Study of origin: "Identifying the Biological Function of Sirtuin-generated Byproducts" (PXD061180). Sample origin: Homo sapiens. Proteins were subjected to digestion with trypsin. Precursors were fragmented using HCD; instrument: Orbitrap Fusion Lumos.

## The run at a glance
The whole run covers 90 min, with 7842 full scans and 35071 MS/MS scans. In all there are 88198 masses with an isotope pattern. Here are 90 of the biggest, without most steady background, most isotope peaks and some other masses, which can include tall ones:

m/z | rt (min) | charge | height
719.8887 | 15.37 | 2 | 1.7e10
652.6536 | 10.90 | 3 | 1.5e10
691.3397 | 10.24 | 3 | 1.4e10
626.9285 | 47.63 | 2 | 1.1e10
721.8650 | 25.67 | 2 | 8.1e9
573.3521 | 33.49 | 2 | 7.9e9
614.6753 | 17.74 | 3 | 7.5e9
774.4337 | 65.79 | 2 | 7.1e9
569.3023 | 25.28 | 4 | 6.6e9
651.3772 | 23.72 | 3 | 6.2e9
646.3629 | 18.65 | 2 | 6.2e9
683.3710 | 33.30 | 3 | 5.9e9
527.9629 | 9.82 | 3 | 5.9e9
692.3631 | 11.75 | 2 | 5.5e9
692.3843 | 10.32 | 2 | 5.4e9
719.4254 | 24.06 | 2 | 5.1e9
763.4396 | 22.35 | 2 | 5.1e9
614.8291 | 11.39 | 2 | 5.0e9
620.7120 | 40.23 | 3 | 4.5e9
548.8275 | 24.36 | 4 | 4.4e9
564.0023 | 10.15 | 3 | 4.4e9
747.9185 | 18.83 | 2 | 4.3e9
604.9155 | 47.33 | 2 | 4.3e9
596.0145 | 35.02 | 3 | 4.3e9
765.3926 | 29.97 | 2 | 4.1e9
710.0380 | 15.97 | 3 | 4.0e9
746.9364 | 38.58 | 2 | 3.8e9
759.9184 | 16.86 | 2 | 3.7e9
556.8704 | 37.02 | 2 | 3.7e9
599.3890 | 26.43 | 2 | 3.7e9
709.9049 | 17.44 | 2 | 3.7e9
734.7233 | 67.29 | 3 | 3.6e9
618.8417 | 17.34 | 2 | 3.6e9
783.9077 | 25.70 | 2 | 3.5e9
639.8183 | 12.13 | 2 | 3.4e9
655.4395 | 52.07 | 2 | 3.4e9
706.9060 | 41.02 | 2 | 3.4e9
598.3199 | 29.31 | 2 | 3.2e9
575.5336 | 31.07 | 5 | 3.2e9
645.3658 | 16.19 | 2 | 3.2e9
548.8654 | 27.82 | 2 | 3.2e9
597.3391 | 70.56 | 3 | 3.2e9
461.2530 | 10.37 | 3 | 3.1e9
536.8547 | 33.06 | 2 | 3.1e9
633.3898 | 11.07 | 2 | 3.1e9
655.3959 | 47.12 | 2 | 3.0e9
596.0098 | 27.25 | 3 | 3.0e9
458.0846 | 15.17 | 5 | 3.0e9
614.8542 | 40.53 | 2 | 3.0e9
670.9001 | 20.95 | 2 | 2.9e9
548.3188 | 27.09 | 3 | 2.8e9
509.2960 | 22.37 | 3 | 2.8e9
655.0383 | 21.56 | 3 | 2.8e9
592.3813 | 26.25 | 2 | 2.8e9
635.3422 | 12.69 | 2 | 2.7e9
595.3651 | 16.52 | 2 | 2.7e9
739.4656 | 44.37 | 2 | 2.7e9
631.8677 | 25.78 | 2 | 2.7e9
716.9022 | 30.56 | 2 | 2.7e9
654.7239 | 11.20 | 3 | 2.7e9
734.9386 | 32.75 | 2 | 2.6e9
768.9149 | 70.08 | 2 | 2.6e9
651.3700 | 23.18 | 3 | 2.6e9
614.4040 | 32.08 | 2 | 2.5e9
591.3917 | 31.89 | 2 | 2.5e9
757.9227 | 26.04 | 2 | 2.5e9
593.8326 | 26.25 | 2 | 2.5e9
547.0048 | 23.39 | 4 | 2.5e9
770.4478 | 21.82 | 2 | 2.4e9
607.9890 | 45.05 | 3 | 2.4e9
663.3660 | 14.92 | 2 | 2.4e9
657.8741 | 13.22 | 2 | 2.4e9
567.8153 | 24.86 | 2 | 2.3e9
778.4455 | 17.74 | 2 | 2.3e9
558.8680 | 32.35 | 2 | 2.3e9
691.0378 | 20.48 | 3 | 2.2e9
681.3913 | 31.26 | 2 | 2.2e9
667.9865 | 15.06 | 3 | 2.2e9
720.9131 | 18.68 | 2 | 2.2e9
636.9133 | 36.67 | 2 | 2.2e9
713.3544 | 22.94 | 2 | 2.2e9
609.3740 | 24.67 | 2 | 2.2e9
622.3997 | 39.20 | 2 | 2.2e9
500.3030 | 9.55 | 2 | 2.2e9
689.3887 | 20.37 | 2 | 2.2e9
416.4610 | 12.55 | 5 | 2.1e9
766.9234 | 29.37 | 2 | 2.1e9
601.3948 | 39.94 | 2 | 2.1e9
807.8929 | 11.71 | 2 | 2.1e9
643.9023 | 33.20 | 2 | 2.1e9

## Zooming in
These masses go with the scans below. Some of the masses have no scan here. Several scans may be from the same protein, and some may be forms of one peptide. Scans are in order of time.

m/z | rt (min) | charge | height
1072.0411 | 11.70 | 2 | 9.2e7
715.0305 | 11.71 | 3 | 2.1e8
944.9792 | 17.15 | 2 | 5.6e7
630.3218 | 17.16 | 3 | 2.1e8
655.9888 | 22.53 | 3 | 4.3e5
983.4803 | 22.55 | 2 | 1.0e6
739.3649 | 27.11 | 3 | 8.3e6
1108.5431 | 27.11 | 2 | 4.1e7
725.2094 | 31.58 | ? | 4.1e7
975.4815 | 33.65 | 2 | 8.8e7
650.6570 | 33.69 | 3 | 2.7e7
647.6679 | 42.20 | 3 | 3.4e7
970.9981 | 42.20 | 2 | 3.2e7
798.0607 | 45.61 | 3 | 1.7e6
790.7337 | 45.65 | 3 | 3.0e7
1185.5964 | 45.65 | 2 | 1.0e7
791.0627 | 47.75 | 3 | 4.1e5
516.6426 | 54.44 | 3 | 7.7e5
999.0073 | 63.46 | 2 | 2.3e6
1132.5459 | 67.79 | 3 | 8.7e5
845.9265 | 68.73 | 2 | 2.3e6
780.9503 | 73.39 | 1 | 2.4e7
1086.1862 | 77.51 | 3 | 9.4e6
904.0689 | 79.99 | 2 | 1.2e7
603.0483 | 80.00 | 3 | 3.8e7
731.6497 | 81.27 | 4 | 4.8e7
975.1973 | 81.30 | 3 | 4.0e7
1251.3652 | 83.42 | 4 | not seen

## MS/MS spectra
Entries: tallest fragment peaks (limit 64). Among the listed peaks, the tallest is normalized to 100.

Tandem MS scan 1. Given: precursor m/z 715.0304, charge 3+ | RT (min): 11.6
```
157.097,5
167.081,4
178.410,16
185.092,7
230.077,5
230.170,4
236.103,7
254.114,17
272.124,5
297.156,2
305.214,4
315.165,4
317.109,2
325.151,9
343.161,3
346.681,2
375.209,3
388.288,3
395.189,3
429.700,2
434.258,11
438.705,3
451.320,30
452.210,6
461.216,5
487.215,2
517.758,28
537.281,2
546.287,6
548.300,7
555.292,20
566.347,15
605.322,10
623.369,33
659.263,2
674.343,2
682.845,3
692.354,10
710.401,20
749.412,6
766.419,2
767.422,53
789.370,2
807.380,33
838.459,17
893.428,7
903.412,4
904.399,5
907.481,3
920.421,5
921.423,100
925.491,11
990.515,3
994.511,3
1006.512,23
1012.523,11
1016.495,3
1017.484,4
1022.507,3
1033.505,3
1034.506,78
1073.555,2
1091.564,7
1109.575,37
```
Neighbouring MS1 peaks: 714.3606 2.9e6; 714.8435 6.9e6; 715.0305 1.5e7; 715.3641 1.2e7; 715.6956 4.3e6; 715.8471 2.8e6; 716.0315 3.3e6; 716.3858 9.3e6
Match: [TMTpro]-ENGSDNLPSSAGSGDK[TMTpro]
How sure: secure, 99%
Source protein: Tumor protein D54 (TPD52L2, O43399)
Peak identities:
157.10: PS-CO internal
167.08: PS-H2O internal
185.09: PS internal
230.08: DN internal
254.11: PSS-H2O internal
272.12: PSS internal
305.21: whole tag
317.11: SDN internal
343.16: DNL internal
375.21: y5-H2O^2
434.26: b1
451.32: y1
487.22: PSSAGS internal
546.29: y9-H2O^2
548.30: b2
555.29: y9^2
566.35: y2
605.32: b3
623.37: y3
674.34: b4-H2O
692.35: b4
710.40: y4
749.41: y5-H2O
767.42: y5
789.37: b5-H2O
807.38: b5
838.46: y6
893.43: a6
903.41: b6-H2O
904.40: b6-NH3
907.48: y7-H2O
921.42: b6
925.49: y7
994.51: y8-H2O
1006.51: a7
1012.52: y8
1016.50: b7-H2O
1017.48: b7-NH3
1034.51: b7
1091.56: y9-H2O
1109.58: y9

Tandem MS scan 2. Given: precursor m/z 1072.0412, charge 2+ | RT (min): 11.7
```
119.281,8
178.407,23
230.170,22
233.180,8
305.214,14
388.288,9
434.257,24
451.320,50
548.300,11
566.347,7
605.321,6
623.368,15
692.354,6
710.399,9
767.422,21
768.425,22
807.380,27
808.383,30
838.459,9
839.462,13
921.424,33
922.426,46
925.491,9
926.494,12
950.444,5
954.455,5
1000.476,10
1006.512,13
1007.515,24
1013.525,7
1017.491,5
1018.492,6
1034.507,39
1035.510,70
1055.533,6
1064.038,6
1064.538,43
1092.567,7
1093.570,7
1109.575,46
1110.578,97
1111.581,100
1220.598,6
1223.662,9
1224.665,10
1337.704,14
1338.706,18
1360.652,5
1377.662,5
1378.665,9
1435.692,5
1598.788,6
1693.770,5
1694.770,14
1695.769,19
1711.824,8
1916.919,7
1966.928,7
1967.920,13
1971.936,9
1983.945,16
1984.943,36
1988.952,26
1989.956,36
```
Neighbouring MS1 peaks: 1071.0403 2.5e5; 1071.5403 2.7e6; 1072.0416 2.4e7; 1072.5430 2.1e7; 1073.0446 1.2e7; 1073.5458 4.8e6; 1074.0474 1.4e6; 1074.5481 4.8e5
Same neutral mass as scan 1, at another charge and at about the same time. Recurring here: that scan's y1, y2, y3, y4, y5, y6, y7 and y9.
Match: [TMTpro]-ENGSDNLPSSAGSGDK[TMTpro]
How sure: secure, 99%
Source protein: Tumor protein D54 (TPD52L2, O43399)
Peak identities:
305.21: whole tag
434.26: b1
451.32: y1
548.30: b2
566.35: y2
605.32: b3
623.37: y3
692.35: b4
710.40: y4
767.42: y5
807.38: b5
838.46: y6
921.42: b6
925.49: y7
1006.51: a7
1034.51: b7
1109.58: y9

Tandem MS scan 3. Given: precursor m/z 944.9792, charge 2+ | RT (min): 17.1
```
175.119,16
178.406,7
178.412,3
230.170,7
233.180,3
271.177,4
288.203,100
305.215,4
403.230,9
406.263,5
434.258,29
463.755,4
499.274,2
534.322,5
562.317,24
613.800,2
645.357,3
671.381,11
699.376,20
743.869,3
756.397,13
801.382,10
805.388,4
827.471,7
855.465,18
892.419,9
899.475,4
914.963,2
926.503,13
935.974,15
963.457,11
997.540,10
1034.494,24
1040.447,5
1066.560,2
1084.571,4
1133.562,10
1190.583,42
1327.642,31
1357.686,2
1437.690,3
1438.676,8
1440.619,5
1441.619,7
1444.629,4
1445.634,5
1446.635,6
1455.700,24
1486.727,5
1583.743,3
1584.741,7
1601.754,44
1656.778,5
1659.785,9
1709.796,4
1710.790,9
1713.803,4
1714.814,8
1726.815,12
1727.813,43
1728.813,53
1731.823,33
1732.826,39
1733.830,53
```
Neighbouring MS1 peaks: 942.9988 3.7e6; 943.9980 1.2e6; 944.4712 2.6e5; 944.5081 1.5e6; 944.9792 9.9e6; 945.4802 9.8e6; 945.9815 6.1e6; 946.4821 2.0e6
Match: [TMTpro]-EQHGVAASC[Carbamidomethyl]LEDLR
How sure: secure, 99%
Source protein: DNA fragmentation factor subunit alpha (DFFA, O00273)
Peak identities:
175.12: y1
271.18: y2-NH3
288.20: y2
305.22: whole tag
403.23: y3
406.26: a1
434.26: b1
499.27: b7^2
534.32: a2
562.32: b2
613.80: b9-H2O^2
645.36: y5
671.38: a3
699.38: b3
743.87: b11^2
756.40: b4
801.38: b12^2
805.39: y6
827.47: a5
855.47: b5
892.42: y7
926.50: b6
935.97: prec-H2O^2
963.46: y8
997.54: b7
1034.49: y9
1066.56: b8-H2O
1084.57: b8
1133.56: y10
1190.58: y11
1327.64: y12
1357.69: b10
1437.69: y13-H2O
1438.68: y13-NH3
1455.70: y13
1486.73: b11
1583.74: b12-H2O
1584.74: b12-NH3
1601.75: b12

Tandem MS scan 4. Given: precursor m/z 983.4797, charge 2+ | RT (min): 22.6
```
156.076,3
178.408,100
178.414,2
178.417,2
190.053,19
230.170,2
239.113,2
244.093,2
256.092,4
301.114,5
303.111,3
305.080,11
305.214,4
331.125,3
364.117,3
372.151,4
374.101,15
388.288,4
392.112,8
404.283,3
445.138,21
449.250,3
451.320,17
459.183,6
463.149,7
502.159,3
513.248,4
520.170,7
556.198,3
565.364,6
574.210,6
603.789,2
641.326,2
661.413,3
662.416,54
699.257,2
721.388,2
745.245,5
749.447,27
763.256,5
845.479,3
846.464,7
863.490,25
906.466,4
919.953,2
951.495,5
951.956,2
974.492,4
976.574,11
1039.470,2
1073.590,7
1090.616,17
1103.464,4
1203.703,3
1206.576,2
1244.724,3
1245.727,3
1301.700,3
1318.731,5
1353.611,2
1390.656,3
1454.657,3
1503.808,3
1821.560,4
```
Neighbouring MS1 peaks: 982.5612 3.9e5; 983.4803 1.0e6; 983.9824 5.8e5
Match: [Acetyl]-M[Oxidation]DSAGQDINLNSPNK[TMTpro]
How sure: secure, 99%
Source protein: Tumor protein D54 (TPD52L2, O43399)
Peak identities:
190.05: b1
244.09: QD internal
301.11: GQD internal
305.08: b2
305.21: whole tag
331.13: DSAG internal
364.12: a3
372.15: AGQD internal
374.10: b3-H2O
392.11: b3
445.14: b4-H2O
451.32: y1
463.15: b4
502.16: b5-H2O
520.17: b5
565.36: y2
662.42: y3
699.26: b7-CH4SO
745.25: b7-H2O
749.45: y4
763.26: b7
845.48: y5-H2O
846.46: y5-NH3
863.49: y5
976.57: y6
1039.47: b10-CH4SO
1073.59: y7-NH3
1090.62: y7
1103.46: b10
1203.70: y8
1301.70: y9-NH3
1318.73: y9
1503.81: y11

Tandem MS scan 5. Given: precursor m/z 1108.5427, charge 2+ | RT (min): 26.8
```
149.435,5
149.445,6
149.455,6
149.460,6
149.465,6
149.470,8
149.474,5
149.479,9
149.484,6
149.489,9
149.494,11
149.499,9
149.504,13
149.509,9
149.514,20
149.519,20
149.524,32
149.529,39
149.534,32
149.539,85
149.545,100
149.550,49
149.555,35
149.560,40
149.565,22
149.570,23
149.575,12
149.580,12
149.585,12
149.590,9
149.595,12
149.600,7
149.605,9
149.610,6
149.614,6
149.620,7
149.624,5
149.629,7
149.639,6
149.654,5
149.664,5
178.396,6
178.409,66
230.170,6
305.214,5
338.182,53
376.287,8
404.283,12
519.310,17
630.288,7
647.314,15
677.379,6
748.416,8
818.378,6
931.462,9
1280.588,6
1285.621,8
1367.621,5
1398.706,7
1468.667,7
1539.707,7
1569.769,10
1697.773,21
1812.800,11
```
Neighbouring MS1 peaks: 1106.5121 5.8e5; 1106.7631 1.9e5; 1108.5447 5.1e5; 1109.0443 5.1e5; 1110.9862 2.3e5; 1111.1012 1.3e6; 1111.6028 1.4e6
Match: [TMTpro]-VDSAATSGYEIGNPPDYR
How sure: secure, 99%
Source protein: Low molecular weight phosphotyrosine protein phosphatase (ACP1, P24666)
Peak identities:
305.21: whole tag
338.18: y2
376.29: a1
404.28: b1
519.31: b2
630.29: y5-NH3
647.31: y5
677.38: b4
748.42: b5
818.38: y7
931.46: y8
1280.59: y11
1285.62: b10
1367.62: y12
1398.71: b11
1468.67: y13
1539.71: y14
1569.77: b13
1697.77: y16
1812.80: y17

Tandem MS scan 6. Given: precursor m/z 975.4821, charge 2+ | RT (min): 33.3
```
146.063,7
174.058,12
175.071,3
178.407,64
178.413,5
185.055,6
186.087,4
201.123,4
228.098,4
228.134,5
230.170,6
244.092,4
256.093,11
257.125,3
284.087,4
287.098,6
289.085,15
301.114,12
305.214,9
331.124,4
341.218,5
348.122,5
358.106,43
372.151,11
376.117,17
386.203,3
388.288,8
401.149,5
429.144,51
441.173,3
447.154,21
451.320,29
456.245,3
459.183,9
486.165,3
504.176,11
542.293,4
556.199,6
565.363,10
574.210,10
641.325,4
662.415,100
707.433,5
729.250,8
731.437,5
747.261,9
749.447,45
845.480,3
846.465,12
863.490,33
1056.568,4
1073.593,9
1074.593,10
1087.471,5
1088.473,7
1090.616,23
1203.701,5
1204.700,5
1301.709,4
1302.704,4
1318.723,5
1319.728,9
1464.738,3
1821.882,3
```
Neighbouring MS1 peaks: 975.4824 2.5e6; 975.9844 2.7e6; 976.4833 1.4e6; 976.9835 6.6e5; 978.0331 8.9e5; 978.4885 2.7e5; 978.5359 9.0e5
Against scan 4, the neutral mass is about 16.00 Da lighter. The peaks in common include scan 4's y1, y2, y3, y4, y5, y7, y8 and y9. Moved by the same mass: scan 4's b1 to 174.06, b2 to 289.09, b3 to 376.12, b4 to 447.15, b5 to 504.18.
Match: [Acetyl]-MDSAGQDINLNSPNK[TMTpro]
How sure: secure, 99%
Source protein: Tumor protein D54 (TPD52L2, O43399)
Peak identities:
146.06: a1
174.06: b1
186.09: GQ internal
228.13: IN internal
244.09: QD internal
257.13: AGQ internal
289.09: b2
301.11: GQD internal
305.21: whole tag
331.12: DSAG internal
341.22: INL internal
348.12: a3
358.11: b3-H2O
372.15: AGQD internal
376.12: b3
429.14: b4-H2O
447.15: b4
451.32: y1
456.25: DINL internal
486.17: b5-H2O
504.18: b5
565.36: y2
662.42: y3
729.25: b7-H2O
731.44: y4-H2O
747.26: b7
749.45: y4
845.48: y5-H2O
846.47: y5-NH3
863.49: y5
1073.59: y7-NH3
1074.59: y7-NH3 iso1
1087.47: b10
1090.62: y7
1203.70: y8
1204.70: y8 iso1
1301.71: y9-NH3
1302.70: y9-NH3 iso1
1318.72: y9

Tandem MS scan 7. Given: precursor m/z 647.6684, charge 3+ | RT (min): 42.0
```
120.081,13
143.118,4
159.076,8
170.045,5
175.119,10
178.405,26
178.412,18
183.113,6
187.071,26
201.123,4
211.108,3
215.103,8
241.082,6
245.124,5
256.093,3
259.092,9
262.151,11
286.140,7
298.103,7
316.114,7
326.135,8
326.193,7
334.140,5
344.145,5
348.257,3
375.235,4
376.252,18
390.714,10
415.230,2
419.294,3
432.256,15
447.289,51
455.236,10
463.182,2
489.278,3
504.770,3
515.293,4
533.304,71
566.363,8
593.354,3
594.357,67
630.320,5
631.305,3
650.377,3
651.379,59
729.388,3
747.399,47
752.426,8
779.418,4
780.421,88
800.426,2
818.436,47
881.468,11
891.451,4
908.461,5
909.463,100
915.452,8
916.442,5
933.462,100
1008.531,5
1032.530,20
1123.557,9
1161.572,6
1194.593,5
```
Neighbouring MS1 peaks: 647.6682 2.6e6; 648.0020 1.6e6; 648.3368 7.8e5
Match: [TMTpro]-AAFGEEVDAVDTGISR
How sure: secure, 99%
Source protein: DNA fragmentation factor subunit alpha (DFFA, O00273)
Peak identities:
120.08: imm F
159.08: TG internal
175.12: y1
183.11: IS-H2O internal
187.07: GE internal
201.12: IS internal
215.10: VD internal
241.08: EE-H2O internal
245.12: y2-NH3
259.09: EE internal
262.15: y2
286.14: VDA internal
298.10: GEE-H2O internal
316.11: GEE internal
326.14: EVD-H2O internal
334.14: FGE internal
344.15: EVD internal
348.26: a1
375.24: y3
376.25: b1
415.23: y4-NH3
419.29: a2
432.26: y4
447.29: b2
463.18: FGEE internal
515.29: y5-H2O
533.30: y5
566.36: a3
594.36: b3
630.32: y6-H2O
631.31: y6-NH3
651.38: b4
729.39: y7-H2O
747.40: y7
752.43: a5
780.42: b5
800.43: y8-H2O
818.44: y8
881.47: a6
891.45: b6-H2O
909.46: b6
915.45: y9-H2O
916.44: y9-NH3
933.46: y9
1008.53: b7
1032.53: y10
1123.56: b8
1161.57: y11
1194.59: b9

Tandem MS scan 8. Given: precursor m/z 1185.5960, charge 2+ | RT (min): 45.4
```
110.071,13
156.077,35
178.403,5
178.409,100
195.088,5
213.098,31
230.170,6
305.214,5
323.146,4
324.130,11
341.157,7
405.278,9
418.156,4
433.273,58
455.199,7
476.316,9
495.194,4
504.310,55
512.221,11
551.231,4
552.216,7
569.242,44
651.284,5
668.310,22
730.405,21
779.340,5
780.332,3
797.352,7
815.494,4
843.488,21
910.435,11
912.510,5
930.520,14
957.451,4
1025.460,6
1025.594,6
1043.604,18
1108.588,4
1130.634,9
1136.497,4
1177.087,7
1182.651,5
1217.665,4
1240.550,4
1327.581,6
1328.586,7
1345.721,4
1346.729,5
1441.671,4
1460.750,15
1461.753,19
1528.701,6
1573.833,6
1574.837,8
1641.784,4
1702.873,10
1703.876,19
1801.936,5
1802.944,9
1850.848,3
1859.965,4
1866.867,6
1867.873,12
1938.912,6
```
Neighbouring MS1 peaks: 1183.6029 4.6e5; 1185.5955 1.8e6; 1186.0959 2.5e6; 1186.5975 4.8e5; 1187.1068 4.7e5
Match: [TMTpro]-QAPELSLSSQDLEVGGNQGH
How sure: secure, 99%
Source protein: a variant or close relative of DNA fragmentation factor subunit alpha (DFFA, O00273)
Peak identities:
110.07: imm H
156.08: y1
195.09: y2-H2O
213.10: y2
305.21: whole tag
323.15: y3-H2O
324.13: y3-NH3
341.16: y3
405.28: a1
418.16: SSQD internal
433.27: b1
455.20: y4
476.32: a2
495.19: y5-NH3
504.31: b2
512.22: y5
552.22: y6-NH3
569.24: y6
651.28: y7-NH3
668.31: y7
730.41: b4
779.34: y8-H2O
780.33: y8-NH3
797.35: y8
815.49: a5
843.49: b5
910.44: y9
912.51: b6-H2O
930.52: b6
1025.46: y10
1025.59: b7-H2O
1043.60: b7
1130.63: b8
1136.50: y11-NH3
1177.09: prec-NH3^2
1217.67: b9
1240.55: y12
1327.58: y13
1328.59: y13 iso1
1345.72: b10
1346.73: b10 iso1
1460.75: b11
1461.75: b11 iso1
1573.83: b12
1574.84: b12 iso1
1702.87: b13
1703.88: b13 iso1
1801.94: b14
1802.94: b14 iso1
1866.87: y18
1867.87: y18 iso1

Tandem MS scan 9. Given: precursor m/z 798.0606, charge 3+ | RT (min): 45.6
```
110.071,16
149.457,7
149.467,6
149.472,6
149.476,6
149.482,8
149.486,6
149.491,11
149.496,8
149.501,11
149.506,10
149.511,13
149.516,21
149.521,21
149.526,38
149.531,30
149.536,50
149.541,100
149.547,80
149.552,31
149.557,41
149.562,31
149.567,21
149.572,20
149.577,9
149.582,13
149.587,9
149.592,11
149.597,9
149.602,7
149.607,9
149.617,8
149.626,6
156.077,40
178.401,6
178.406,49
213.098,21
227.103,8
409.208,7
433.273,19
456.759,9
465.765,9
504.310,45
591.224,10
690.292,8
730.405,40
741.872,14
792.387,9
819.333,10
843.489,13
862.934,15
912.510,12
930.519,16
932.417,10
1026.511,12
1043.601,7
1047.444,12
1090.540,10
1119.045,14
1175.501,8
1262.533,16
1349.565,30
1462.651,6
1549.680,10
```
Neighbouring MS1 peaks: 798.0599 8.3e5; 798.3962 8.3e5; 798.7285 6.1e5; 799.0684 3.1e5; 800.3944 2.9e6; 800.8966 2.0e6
Match: no peptide assigned

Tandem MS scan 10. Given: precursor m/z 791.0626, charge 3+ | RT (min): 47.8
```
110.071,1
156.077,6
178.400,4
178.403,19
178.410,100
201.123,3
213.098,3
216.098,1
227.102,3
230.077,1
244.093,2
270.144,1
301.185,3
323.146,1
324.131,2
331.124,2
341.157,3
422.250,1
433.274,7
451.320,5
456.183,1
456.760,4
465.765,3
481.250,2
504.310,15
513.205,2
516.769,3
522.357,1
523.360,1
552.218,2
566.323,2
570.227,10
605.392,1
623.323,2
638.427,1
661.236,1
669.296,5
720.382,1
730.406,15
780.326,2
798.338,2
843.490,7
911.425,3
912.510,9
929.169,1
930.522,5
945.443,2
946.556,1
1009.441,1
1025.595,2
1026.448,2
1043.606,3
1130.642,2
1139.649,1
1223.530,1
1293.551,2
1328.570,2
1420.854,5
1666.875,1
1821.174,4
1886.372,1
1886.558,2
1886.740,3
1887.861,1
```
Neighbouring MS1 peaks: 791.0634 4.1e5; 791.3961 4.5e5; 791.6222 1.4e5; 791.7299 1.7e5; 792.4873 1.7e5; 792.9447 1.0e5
Against scan 8, the neutral mass is about 0.99 Da heavier. The peaks in common include that scan's b4, b5, b6, b7, b8, y1, y2 and y3. Shifted by that mass: scan 8's y4 to 456.18, y5 to 513.21, y6 to 570.23, y7 to 669.30, y8 to 798.34.
Match: [TMTpro]-QAPELSLSSQDLEVGGN[Deamidated]QGH
How sure: secure, 99%
Source protein: a variant or close relative of DNA fragmentation factor subunit alpha (DFFA, O00273)
Peak identities:
110.07: imm H
156.08: y1
213.10: y2
230.08: GGN[Deamidated] internal
323.15: y3-H2O
324.13: y3-NH3
331.12: SQD internal
341.16: y3
433.27: b1
456.18: y4
504.31: b2
513.21: y5
570.23: y6
669.30: y7
730.41: b4
780.33: y8-H2O
798.34: y8
843.49: b5
911.43: y9
912.51: b6-H2O
930.52: b6
1025.60: b7-H2O
1026.45: y10
1043.61: b7
1130.64: b8
1223.53: y12-H2O
1328.57: y13

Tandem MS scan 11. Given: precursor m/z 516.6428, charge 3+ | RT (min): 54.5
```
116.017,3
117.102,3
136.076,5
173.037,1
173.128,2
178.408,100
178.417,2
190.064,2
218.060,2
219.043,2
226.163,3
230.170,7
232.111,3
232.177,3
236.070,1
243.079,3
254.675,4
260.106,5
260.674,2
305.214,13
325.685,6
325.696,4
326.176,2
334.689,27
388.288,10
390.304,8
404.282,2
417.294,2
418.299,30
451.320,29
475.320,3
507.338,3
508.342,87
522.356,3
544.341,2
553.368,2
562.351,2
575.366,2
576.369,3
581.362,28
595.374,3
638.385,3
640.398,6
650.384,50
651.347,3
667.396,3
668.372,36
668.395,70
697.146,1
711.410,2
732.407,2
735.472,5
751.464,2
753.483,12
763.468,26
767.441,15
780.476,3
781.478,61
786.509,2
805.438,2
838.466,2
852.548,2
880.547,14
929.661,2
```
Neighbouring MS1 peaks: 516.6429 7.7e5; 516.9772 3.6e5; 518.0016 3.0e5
Match: [TMTpro]-LYSIVC[Carbamidomethyl]GK[TMTpro]
How sure: secure, 99%
Source protein: Tumor necrosis factor receptor superfamily member 1A (TNFRSF1A, P19438)
Peak identities:
136.08: imm Y
190.06: C[Carbamidomethyl]G-CO internal
218.06: C[Carbamidomethyl]G internal
226.16: y1^2
232.11: VC[Carbamidomethyl]-CO internal
254.68: y2^2
260.11: VC[Carbamidomethyl] internal
305.21: whole tag
326.18: y3-NH3^2
334.69: y3^2
390.30: a1
418.30: b1
451.32: y1
508.34: y2
553.37: a2
581.36: b2
640.40: a3
650.38: b3-H2O
651.35: y3-NH3
668.37: y3
668.40: b3
753.48: a4
763.47: b4-H2O
767.44: y4
781.48: b4
852.55: a5
880.55: b5

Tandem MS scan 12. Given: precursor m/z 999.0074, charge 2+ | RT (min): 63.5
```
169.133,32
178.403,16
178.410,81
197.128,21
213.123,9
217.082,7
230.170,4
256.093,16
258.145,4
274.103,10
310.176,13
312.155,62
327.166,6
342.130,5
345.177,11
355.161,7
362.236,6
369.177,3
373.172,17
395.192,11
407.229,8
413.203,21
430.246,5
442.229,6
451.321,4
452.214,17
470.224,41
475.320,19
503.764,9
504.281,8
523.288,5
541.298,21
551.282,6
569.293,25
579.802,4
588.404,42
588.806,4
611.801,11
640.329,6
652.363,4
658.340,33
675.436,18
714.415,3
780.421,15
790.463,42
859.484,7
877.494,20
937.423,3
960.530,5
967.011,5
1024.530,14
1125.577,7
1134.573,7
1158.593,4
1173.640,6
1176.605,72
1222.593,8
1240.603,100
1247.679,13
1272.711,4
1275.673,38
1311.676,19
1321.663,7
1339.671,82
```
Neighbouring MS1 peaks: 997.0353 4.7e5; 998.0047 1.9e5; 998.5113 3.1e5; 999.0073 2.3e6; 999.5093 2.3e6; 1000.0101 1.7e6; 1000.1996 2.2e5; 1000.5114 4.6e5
Match: [TMTpro]-GLLSDSM[Oxidation]TDVPVDTGVA
How sure: secure, 99%
Source protein: Tumor protein D54 (TPD52L2, O43399)
Peak identities:
256.09: DTG-H2O internal
258.15: TGV internal
274.10: DTG internal
312.16: DVP internal
362.24: b1
373.17: VDTG internal
413.20: TDVP internal
470.22: PVDTG internal
475.32: b2
569.29: PVDTGV internal
588.40: b3
640.33: y7-H2O
658.34: y7
675.44: b4
790.46: b5
859.48: b6-H2O
877.49: b6
960.53: b7-CH4SO
967.01: prec-CH4SO^2
1024.53: b7
1125.58: b8
1176.61: b9-CH4SO
1222.59: b9-H2O
1240.60: b9
1275.67: b10-CH4SO
1311.68: a10
1321.66: b10-H2O
1339.67: b10

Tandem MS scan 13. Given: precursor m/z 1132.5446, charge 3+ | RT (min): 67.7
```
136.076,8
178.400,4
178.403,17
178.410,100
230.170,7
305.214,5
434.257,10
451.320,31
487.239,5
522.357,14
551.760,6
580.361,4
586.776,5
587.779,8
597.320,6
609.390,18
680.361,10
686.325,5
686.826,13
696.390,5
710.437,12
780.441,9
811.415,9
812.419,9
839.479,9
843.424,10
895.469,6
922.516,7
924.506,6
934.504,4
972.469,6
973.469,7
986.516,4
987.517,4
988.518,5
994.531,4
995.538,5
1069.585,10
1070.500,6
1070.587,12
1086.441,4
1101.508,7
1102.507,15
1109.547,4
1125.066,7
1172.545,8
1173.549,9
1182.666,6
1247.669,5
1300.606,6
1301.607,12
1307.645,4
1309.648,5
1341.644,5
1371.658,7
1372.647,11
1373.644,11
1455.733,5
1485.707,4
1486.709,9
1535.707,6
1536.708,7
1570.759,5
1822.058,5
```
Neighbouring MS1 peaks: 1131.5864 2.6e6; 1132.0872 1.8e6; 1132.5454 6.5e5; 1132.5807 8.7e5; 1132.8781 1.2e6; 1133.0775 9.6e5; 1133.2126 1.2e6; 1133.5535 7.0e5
Match: [TMTpro]-M[Oxidation]VEYEEAQAYADDNSLLFM[Oxidation]ETSAK[TMTpro]
How sure: secure, 99%
Source protein: Ras-related protein Rab-5B (RAB5B, P61020)
Peak identities:
136.08: imm Y
305.21: whole tag
451.32: y1
522.36: y2
609.39: y3
680.36: b3
710.44: y4
839.48: y5
843.42: b4
922.52: y6-CH4SO
972.47: b5
973.47: b5 iso1
986.52: y6
987.52: y6 iso1
988.52: y6 iso2
1069.59: y7-CH4SO
1070.59: y7-CH4SO iso1
1101.51: b6
1172.55: b7
1173.55: b7 iso1
1182.67: y8-CH4SO
1300.61: b8
1307.65: b9-CH4SO
Probable co-eluting peptide: [TMTpro]-EYVDIC[Carbamidomethyl]WVDAEEK[TMTpro], charge 2, m/z 1132.58; its peaks: y2 580.36, b2 597.32, b3 696.39, y4 780.44, b4 811.42, y5 895.47, b5 924.51, y6 994.53

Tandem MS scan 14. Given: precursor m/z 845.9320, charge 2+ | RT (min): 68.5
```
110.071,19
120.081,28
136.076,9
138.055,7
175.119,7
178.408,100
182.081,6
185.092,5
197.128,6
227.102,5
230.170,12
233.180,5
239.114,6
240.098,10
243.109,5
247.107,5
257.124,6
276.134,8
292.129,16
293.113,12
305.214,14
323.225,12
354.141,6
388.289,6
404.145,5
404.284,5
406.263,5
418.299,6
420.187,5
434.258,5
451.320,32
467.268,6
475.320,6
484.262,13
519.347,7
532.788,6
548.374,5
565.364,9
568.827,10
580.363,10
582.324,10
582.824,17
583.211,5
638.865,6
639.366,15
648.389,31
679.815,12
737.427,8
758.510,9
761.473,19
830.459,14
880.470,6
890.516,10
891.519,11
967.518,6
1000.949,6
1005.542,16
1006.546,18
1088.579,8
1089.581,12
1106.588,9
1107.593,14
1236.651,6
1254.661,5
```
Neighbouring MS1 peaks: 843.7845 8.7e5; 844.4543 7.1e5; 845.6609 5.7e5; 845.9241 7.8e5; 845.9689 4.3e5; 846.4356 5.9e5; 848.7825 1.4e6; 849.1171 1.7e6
Match: no reliable match

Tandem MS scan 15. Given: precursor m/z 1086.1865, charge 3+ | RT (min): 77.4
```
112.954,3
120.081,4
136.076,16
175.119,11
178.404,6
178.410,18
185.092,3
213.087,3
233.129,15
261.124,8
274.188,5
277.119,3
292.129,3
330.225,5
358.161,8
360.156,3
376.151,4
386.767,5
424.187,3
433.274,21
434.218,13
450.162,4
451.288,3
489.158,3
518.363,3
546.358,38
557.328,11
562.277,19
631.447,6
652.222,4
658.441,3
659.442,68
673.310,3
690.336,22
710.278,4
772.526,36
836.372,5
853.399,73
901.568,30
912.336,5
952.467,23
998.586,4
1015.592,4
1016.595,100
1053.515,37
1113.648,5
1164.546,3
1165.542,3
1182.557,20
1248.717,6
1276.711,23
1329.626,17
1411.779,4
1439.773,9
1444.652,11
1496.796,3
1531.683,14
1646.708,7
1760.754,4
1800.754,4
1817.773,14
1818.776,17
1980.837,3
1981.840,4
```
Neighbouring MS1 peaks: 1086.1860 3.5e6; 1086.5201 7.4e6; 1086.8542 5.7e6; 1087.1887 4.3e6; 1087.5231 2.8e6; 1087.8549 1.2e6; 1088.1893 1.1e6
Match: [TMTpro]-QLIIEDPYYGNDSDFETVYQQC[Carbamidomethyl]VR
How sure: secure, 99%
Source protein: Low molecular weight phosphotyrosine protein phosphatase (ACP1, P24666)
Peak identities:
120.08: imm F
136.08: imm Y
175.12: y1
185.09: DP-CO internal
213.09: DP internal
233.13: PY-CO internal
261.12: PY internal
274.19: y2
277.12: FE internal
292.13: YQ internal
358.16: IED internal
376.15: DPY internal
424.19: PYY internal
433.27: b1
434.22: y3
450.16: YGND internal
518.36: a2
546.36: b2
562.28: y4
631.45: a3
659.44: b3
673.31: y5-NH3
690.34: y5
710.28: PYYGND internal
772.53: b4
836.37: y6-NH3
853.40: y6
901.57: b5
952.47: y7
998.59: b6-H2O
1016.60: b6
1053.52: y8
1113.65: b7
1164.55: y9-H2O
1165.54: y9-NH3
1182.56: y9
1248.72: a8
1276.71: b8
1329.63: y10
1411.78: a9
1439.77: b9
1444.65: y11
1496.80: b10
1531.68: y12
1646.71: y13
1760.75: y14
1800.75: y15-NH3
1817.77: y15
1818.78: y15 iso1
1980.84: y16
1981.84: y16 iso1

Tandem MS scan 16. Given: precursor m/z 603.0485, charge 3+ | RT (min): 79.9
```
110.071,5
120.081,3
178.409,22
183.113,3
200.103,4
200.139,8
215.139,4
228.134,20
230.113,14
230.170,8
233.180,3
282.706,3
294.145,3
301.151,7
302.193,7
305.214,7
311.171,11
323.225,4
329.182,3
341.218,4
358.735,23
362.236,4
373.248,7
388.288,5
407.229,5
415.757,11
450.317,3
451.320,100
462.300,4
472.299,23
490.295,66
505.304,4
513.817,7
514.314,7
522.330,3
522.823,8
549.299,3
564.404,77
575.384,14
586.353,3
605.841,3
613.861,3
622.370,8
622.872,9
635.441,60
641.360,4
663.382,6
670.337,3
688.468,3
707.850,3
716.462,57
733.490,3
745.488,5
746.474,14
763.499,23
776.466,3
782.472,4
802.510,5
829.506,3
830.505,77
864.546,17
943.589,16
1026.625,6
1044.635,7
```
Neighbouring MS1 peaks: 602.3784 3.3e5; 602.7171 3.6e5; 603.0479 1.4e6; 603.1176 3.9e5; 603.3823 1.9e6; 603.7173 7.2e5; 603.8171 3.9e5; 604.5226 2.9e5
Match: [TMTpro]-GQILNLTQALK[TMTpro]
How sure: secure, 99%
Source protein: Phosphatidylinositol 4-kinase type 2-alpha (PI4K2A, Q9BTU6)
Peak identities:
200.10: QA internal
200.14: LN-CO internal
215.14: LT internal
228.13: LN internal
230.11: TQ internal
282.71: y2^2
301.15: TQA internal
305.21: whole tag
311.17: NLT-H2O internal
329.18: NLT internal
341.22: ILN internal
362.24: b1
451.32: y1
462.30: a2
490.30: b2
564.40: y2
575.38: a3
586.35: b3-NH3
635.44: y3
688.47: a4
716.46: b4
745.49: y4-H2O
746.47: y4-NH3
763.50: y4
802.51: a5
830.51: b5
864.55: y5
943.59: b6
1026.63: b7-H2O
1044.64: b7

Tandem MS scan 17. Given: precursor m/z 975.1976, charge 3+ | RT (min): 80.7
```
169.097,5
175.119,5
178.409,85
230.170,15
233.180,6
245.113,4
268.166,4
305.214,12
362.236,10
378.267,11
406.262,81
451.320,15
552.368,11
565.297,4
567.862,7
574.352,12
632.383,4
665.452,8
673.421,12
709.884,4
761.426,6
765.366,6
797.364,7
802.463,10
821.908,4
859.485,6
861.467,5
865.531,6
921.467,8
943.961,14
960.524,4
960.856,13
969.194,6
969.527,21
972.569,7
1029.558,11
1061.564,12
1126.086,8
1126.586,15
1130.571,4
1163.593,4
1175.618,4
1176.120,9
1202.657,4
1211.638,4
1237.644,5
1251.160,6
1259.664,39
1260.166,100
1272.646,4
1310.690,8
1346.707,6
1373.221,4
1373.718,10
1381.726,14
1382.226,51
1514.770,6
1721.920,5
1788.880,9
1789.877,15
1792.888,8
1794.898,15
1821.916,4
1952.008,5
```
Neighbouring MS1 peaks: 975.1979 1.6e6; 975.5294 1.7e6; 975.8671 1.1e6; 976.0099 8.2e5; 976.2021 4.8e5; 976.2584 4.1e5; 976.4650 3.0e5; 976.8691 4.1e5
Match: [TMTpro]-TPAVEGLTEAEEEELRAELTK[TMTpro]
How sure: secure, 99%
Source protein: Tumor protein D54 (TPD52L2, O43399)
Peak identities:
268.17: PAV internal
305.21: whole tag
378.27: a1
406.26: b1
451.32: y1
552.37: y2
567.86: y7^2
574.35: b3
632.38: y8^2
665.45: y3
673.42: b4
761.43: y10^2
802.46: b5
859.49: b6
861.47: y12^2
865.53: y5
969.19: prec-H2O^3
969.53: prec-NH3^3
972.57: b7
1061.56: y16^2
1126.09: y17^2
1126.59: y17^2 iso1
1175.62: y18^2
1176.12: y18^2 iso1
1202.66: b9
1251.16: y20-NH3^2
1259.66: y20^2
1260.17: y20^2 iso1
1721.92: y12
1789.88: b14
1952.01: y14

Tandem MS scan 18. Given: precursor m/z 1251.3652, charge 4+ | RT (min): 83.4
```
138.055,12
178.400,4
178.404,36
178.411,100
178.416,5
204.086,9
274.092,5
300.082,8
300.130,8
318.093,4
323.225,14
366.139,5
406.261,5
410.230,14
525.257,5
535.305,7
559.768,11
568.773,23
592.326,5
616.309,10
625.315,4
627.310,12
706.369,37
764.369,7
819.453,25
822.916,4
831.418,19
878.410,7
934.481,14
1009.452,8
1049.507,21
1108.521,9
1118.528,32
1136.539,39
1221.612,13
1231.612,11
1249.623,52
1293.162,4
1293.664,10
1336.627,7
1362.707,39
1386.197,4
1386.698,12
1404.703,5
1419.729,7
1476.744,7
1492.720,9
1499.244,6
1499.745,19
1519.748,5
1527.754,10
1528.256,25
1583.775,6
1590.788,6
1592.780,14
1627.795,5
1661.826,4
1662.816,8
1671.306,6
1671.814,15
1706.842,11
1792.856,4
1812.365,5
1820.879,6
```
Match: [TMTpro]-WNAVIC[Carbamidomethyl]SGTYAQVYVQTWSTQNLSMTITRDEYPSNPM[Oxidation]VLR picked at isotope +2
How sure: uncertain, 55%
Source protein: Cell surface hyaluronidase CEMIP2 (CEMIP2, Q9UHN6), if the peptide is right
Peak identities:
1118.53: y19-NH3^2
1221.61: y10
1293.66: b9
1336.63: y11
1492.72: y12
1527.75: b11
1706.84: y14

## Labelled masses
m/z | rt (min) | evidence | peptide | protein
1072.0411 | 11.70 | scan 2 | [TMTpro]-ENGSDNLPSSAGSGDK[TMTpro] | TPD52L2
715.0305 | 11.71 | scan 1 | [TMTpro]-ENGSDNLPSSAGSGDK[TMTpro] | TPD52L2
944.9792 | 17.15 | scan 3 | [TMTpro]-EQHGVAASC[Carbamidomethyl]LEDLR | DFFA
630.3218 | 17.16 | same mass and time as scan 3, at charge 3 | [TMTpro]-EQHGVAASC[Carbamidomethyl]LEDLR | DFFA
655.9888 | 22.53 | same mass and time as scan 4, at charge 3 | [Acetyl]-M[Oxidation]DSAGQDINLNSPNK[TMTpro] | TPD52L2
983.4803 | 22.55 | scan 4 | [Acetyl]-M[Oxidation]DSAGQDINLNSPNK[TMTpro] | TPD52L2
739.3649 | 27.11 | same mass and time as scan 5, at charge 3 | [TMTpro]-VDSAATSGYEIGNPPDYR | ACP1
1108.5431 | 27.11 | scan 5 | [TMTpro]-VDSAATSGYEIGNPPDYR | ACP1
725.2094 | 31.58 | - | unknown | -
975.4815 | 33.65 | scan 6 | [Acetyl]-MDSAGQDINLNSPNK[TMTpro] | TPD52L2
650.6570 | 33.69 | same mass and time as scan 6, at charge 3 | [Acetyl]-MDSAGQDINLNSPNK[TMTpro] | TPD52L2
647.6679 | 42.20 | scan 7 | [TMTpro]-AAFGEEVDAVDTGISR | DFFA
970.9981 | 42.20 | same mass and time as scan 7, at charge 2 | [TMTpro]-AAFGEEVDAVDTGISR | DFFA
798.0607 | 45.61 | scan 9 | unknown | -
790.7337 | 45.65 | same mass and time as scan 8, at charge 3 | [TMTpro]-QAPELSLSSQDLEVGGNQGH | a variant or close relative of DFFA
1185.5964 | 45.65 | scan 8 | [TMTpro]-QAPELSLSSQDLEVGGNQGH | a variant or close relative of DFFA
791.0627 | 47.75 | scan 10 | [TMTpro]-QAPELSLSSQDLEVGGN[Deamidated]QGH | a variant or close relative of DFFA
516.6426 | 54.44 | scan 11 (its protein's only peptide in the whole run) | [TMTpro]-LYSIVC[Carbamidomethyl]GK[TMTpro] | TNFRSF1A (rests on one peptide)
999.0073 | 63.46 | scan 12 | [TMTpro]-GLLSDSM[Oxidation]TDVPVDTGVA | TPD52L2
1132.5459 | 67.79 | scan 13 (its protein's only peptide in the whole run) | [TMTpro]-M[Oxidation]VEYEEAQAYADDNSLLFM[Oxidation]ETSAK[TMTpro] | RAB5B (rests on one peptide)
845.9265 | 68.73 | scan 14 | unknown | -
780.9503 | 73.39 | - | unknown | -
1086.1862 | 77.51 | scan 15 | [TMTpro]-QLIIEDPYYGNDSDFETVYQQC[Carbamidomethyl]VR | ACP1
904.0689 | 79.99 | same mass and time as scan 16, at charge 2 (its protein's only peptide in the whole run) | [TMTpro]-GQILNLTQALK[TMTpro] | PI4K2A (rests on one peptide)
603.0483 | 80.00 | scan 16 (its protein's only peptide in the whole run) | [TMTpro]-GQILNLTQALK[TMTpro] | PI4K2A (rests on one peptide)
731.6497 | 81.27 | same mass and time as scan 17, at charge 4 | [TMTpro]-TPAVEGLTEAEEEELRAELTK[TMTpro] | TPD52L2
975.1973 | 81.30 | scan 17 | [TMTpro]-TPAVEGLTEAEEEELRAELTK[TMTpro] | TPD52L2
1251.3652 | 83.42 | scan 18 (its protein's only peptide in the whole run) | [TMTpro]-WNAVIC[Carbamidomethyl]SGTYAQVYVQTWSTQNLSMTITRDEYPSNPM[Oxidation]VLR picked at isotope +2 (uncertain) | CEMIP2, if the peptide is right (rests on one peptide)

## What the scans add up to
- Scans 1, 2, 4, 6, 12 and 17: 4 peptides of Tumor protein D54 (TPD52L2, O43399). These scans cover residues 1-32, 35-55 and 183-198 of its 206 residues.
- Scans 3, 7, 8 and 10: 3 peptides of DNA fragmentation factor subunit alpha (DFFA, O00273) or of its close relatives.
- Scans 5 and 15: 2 peptides of Low molecular weight phosphotyrosine protein phosphatase (ACP1, P24666). These scans cover residues 42-59 and 125-148 of its 158 residues.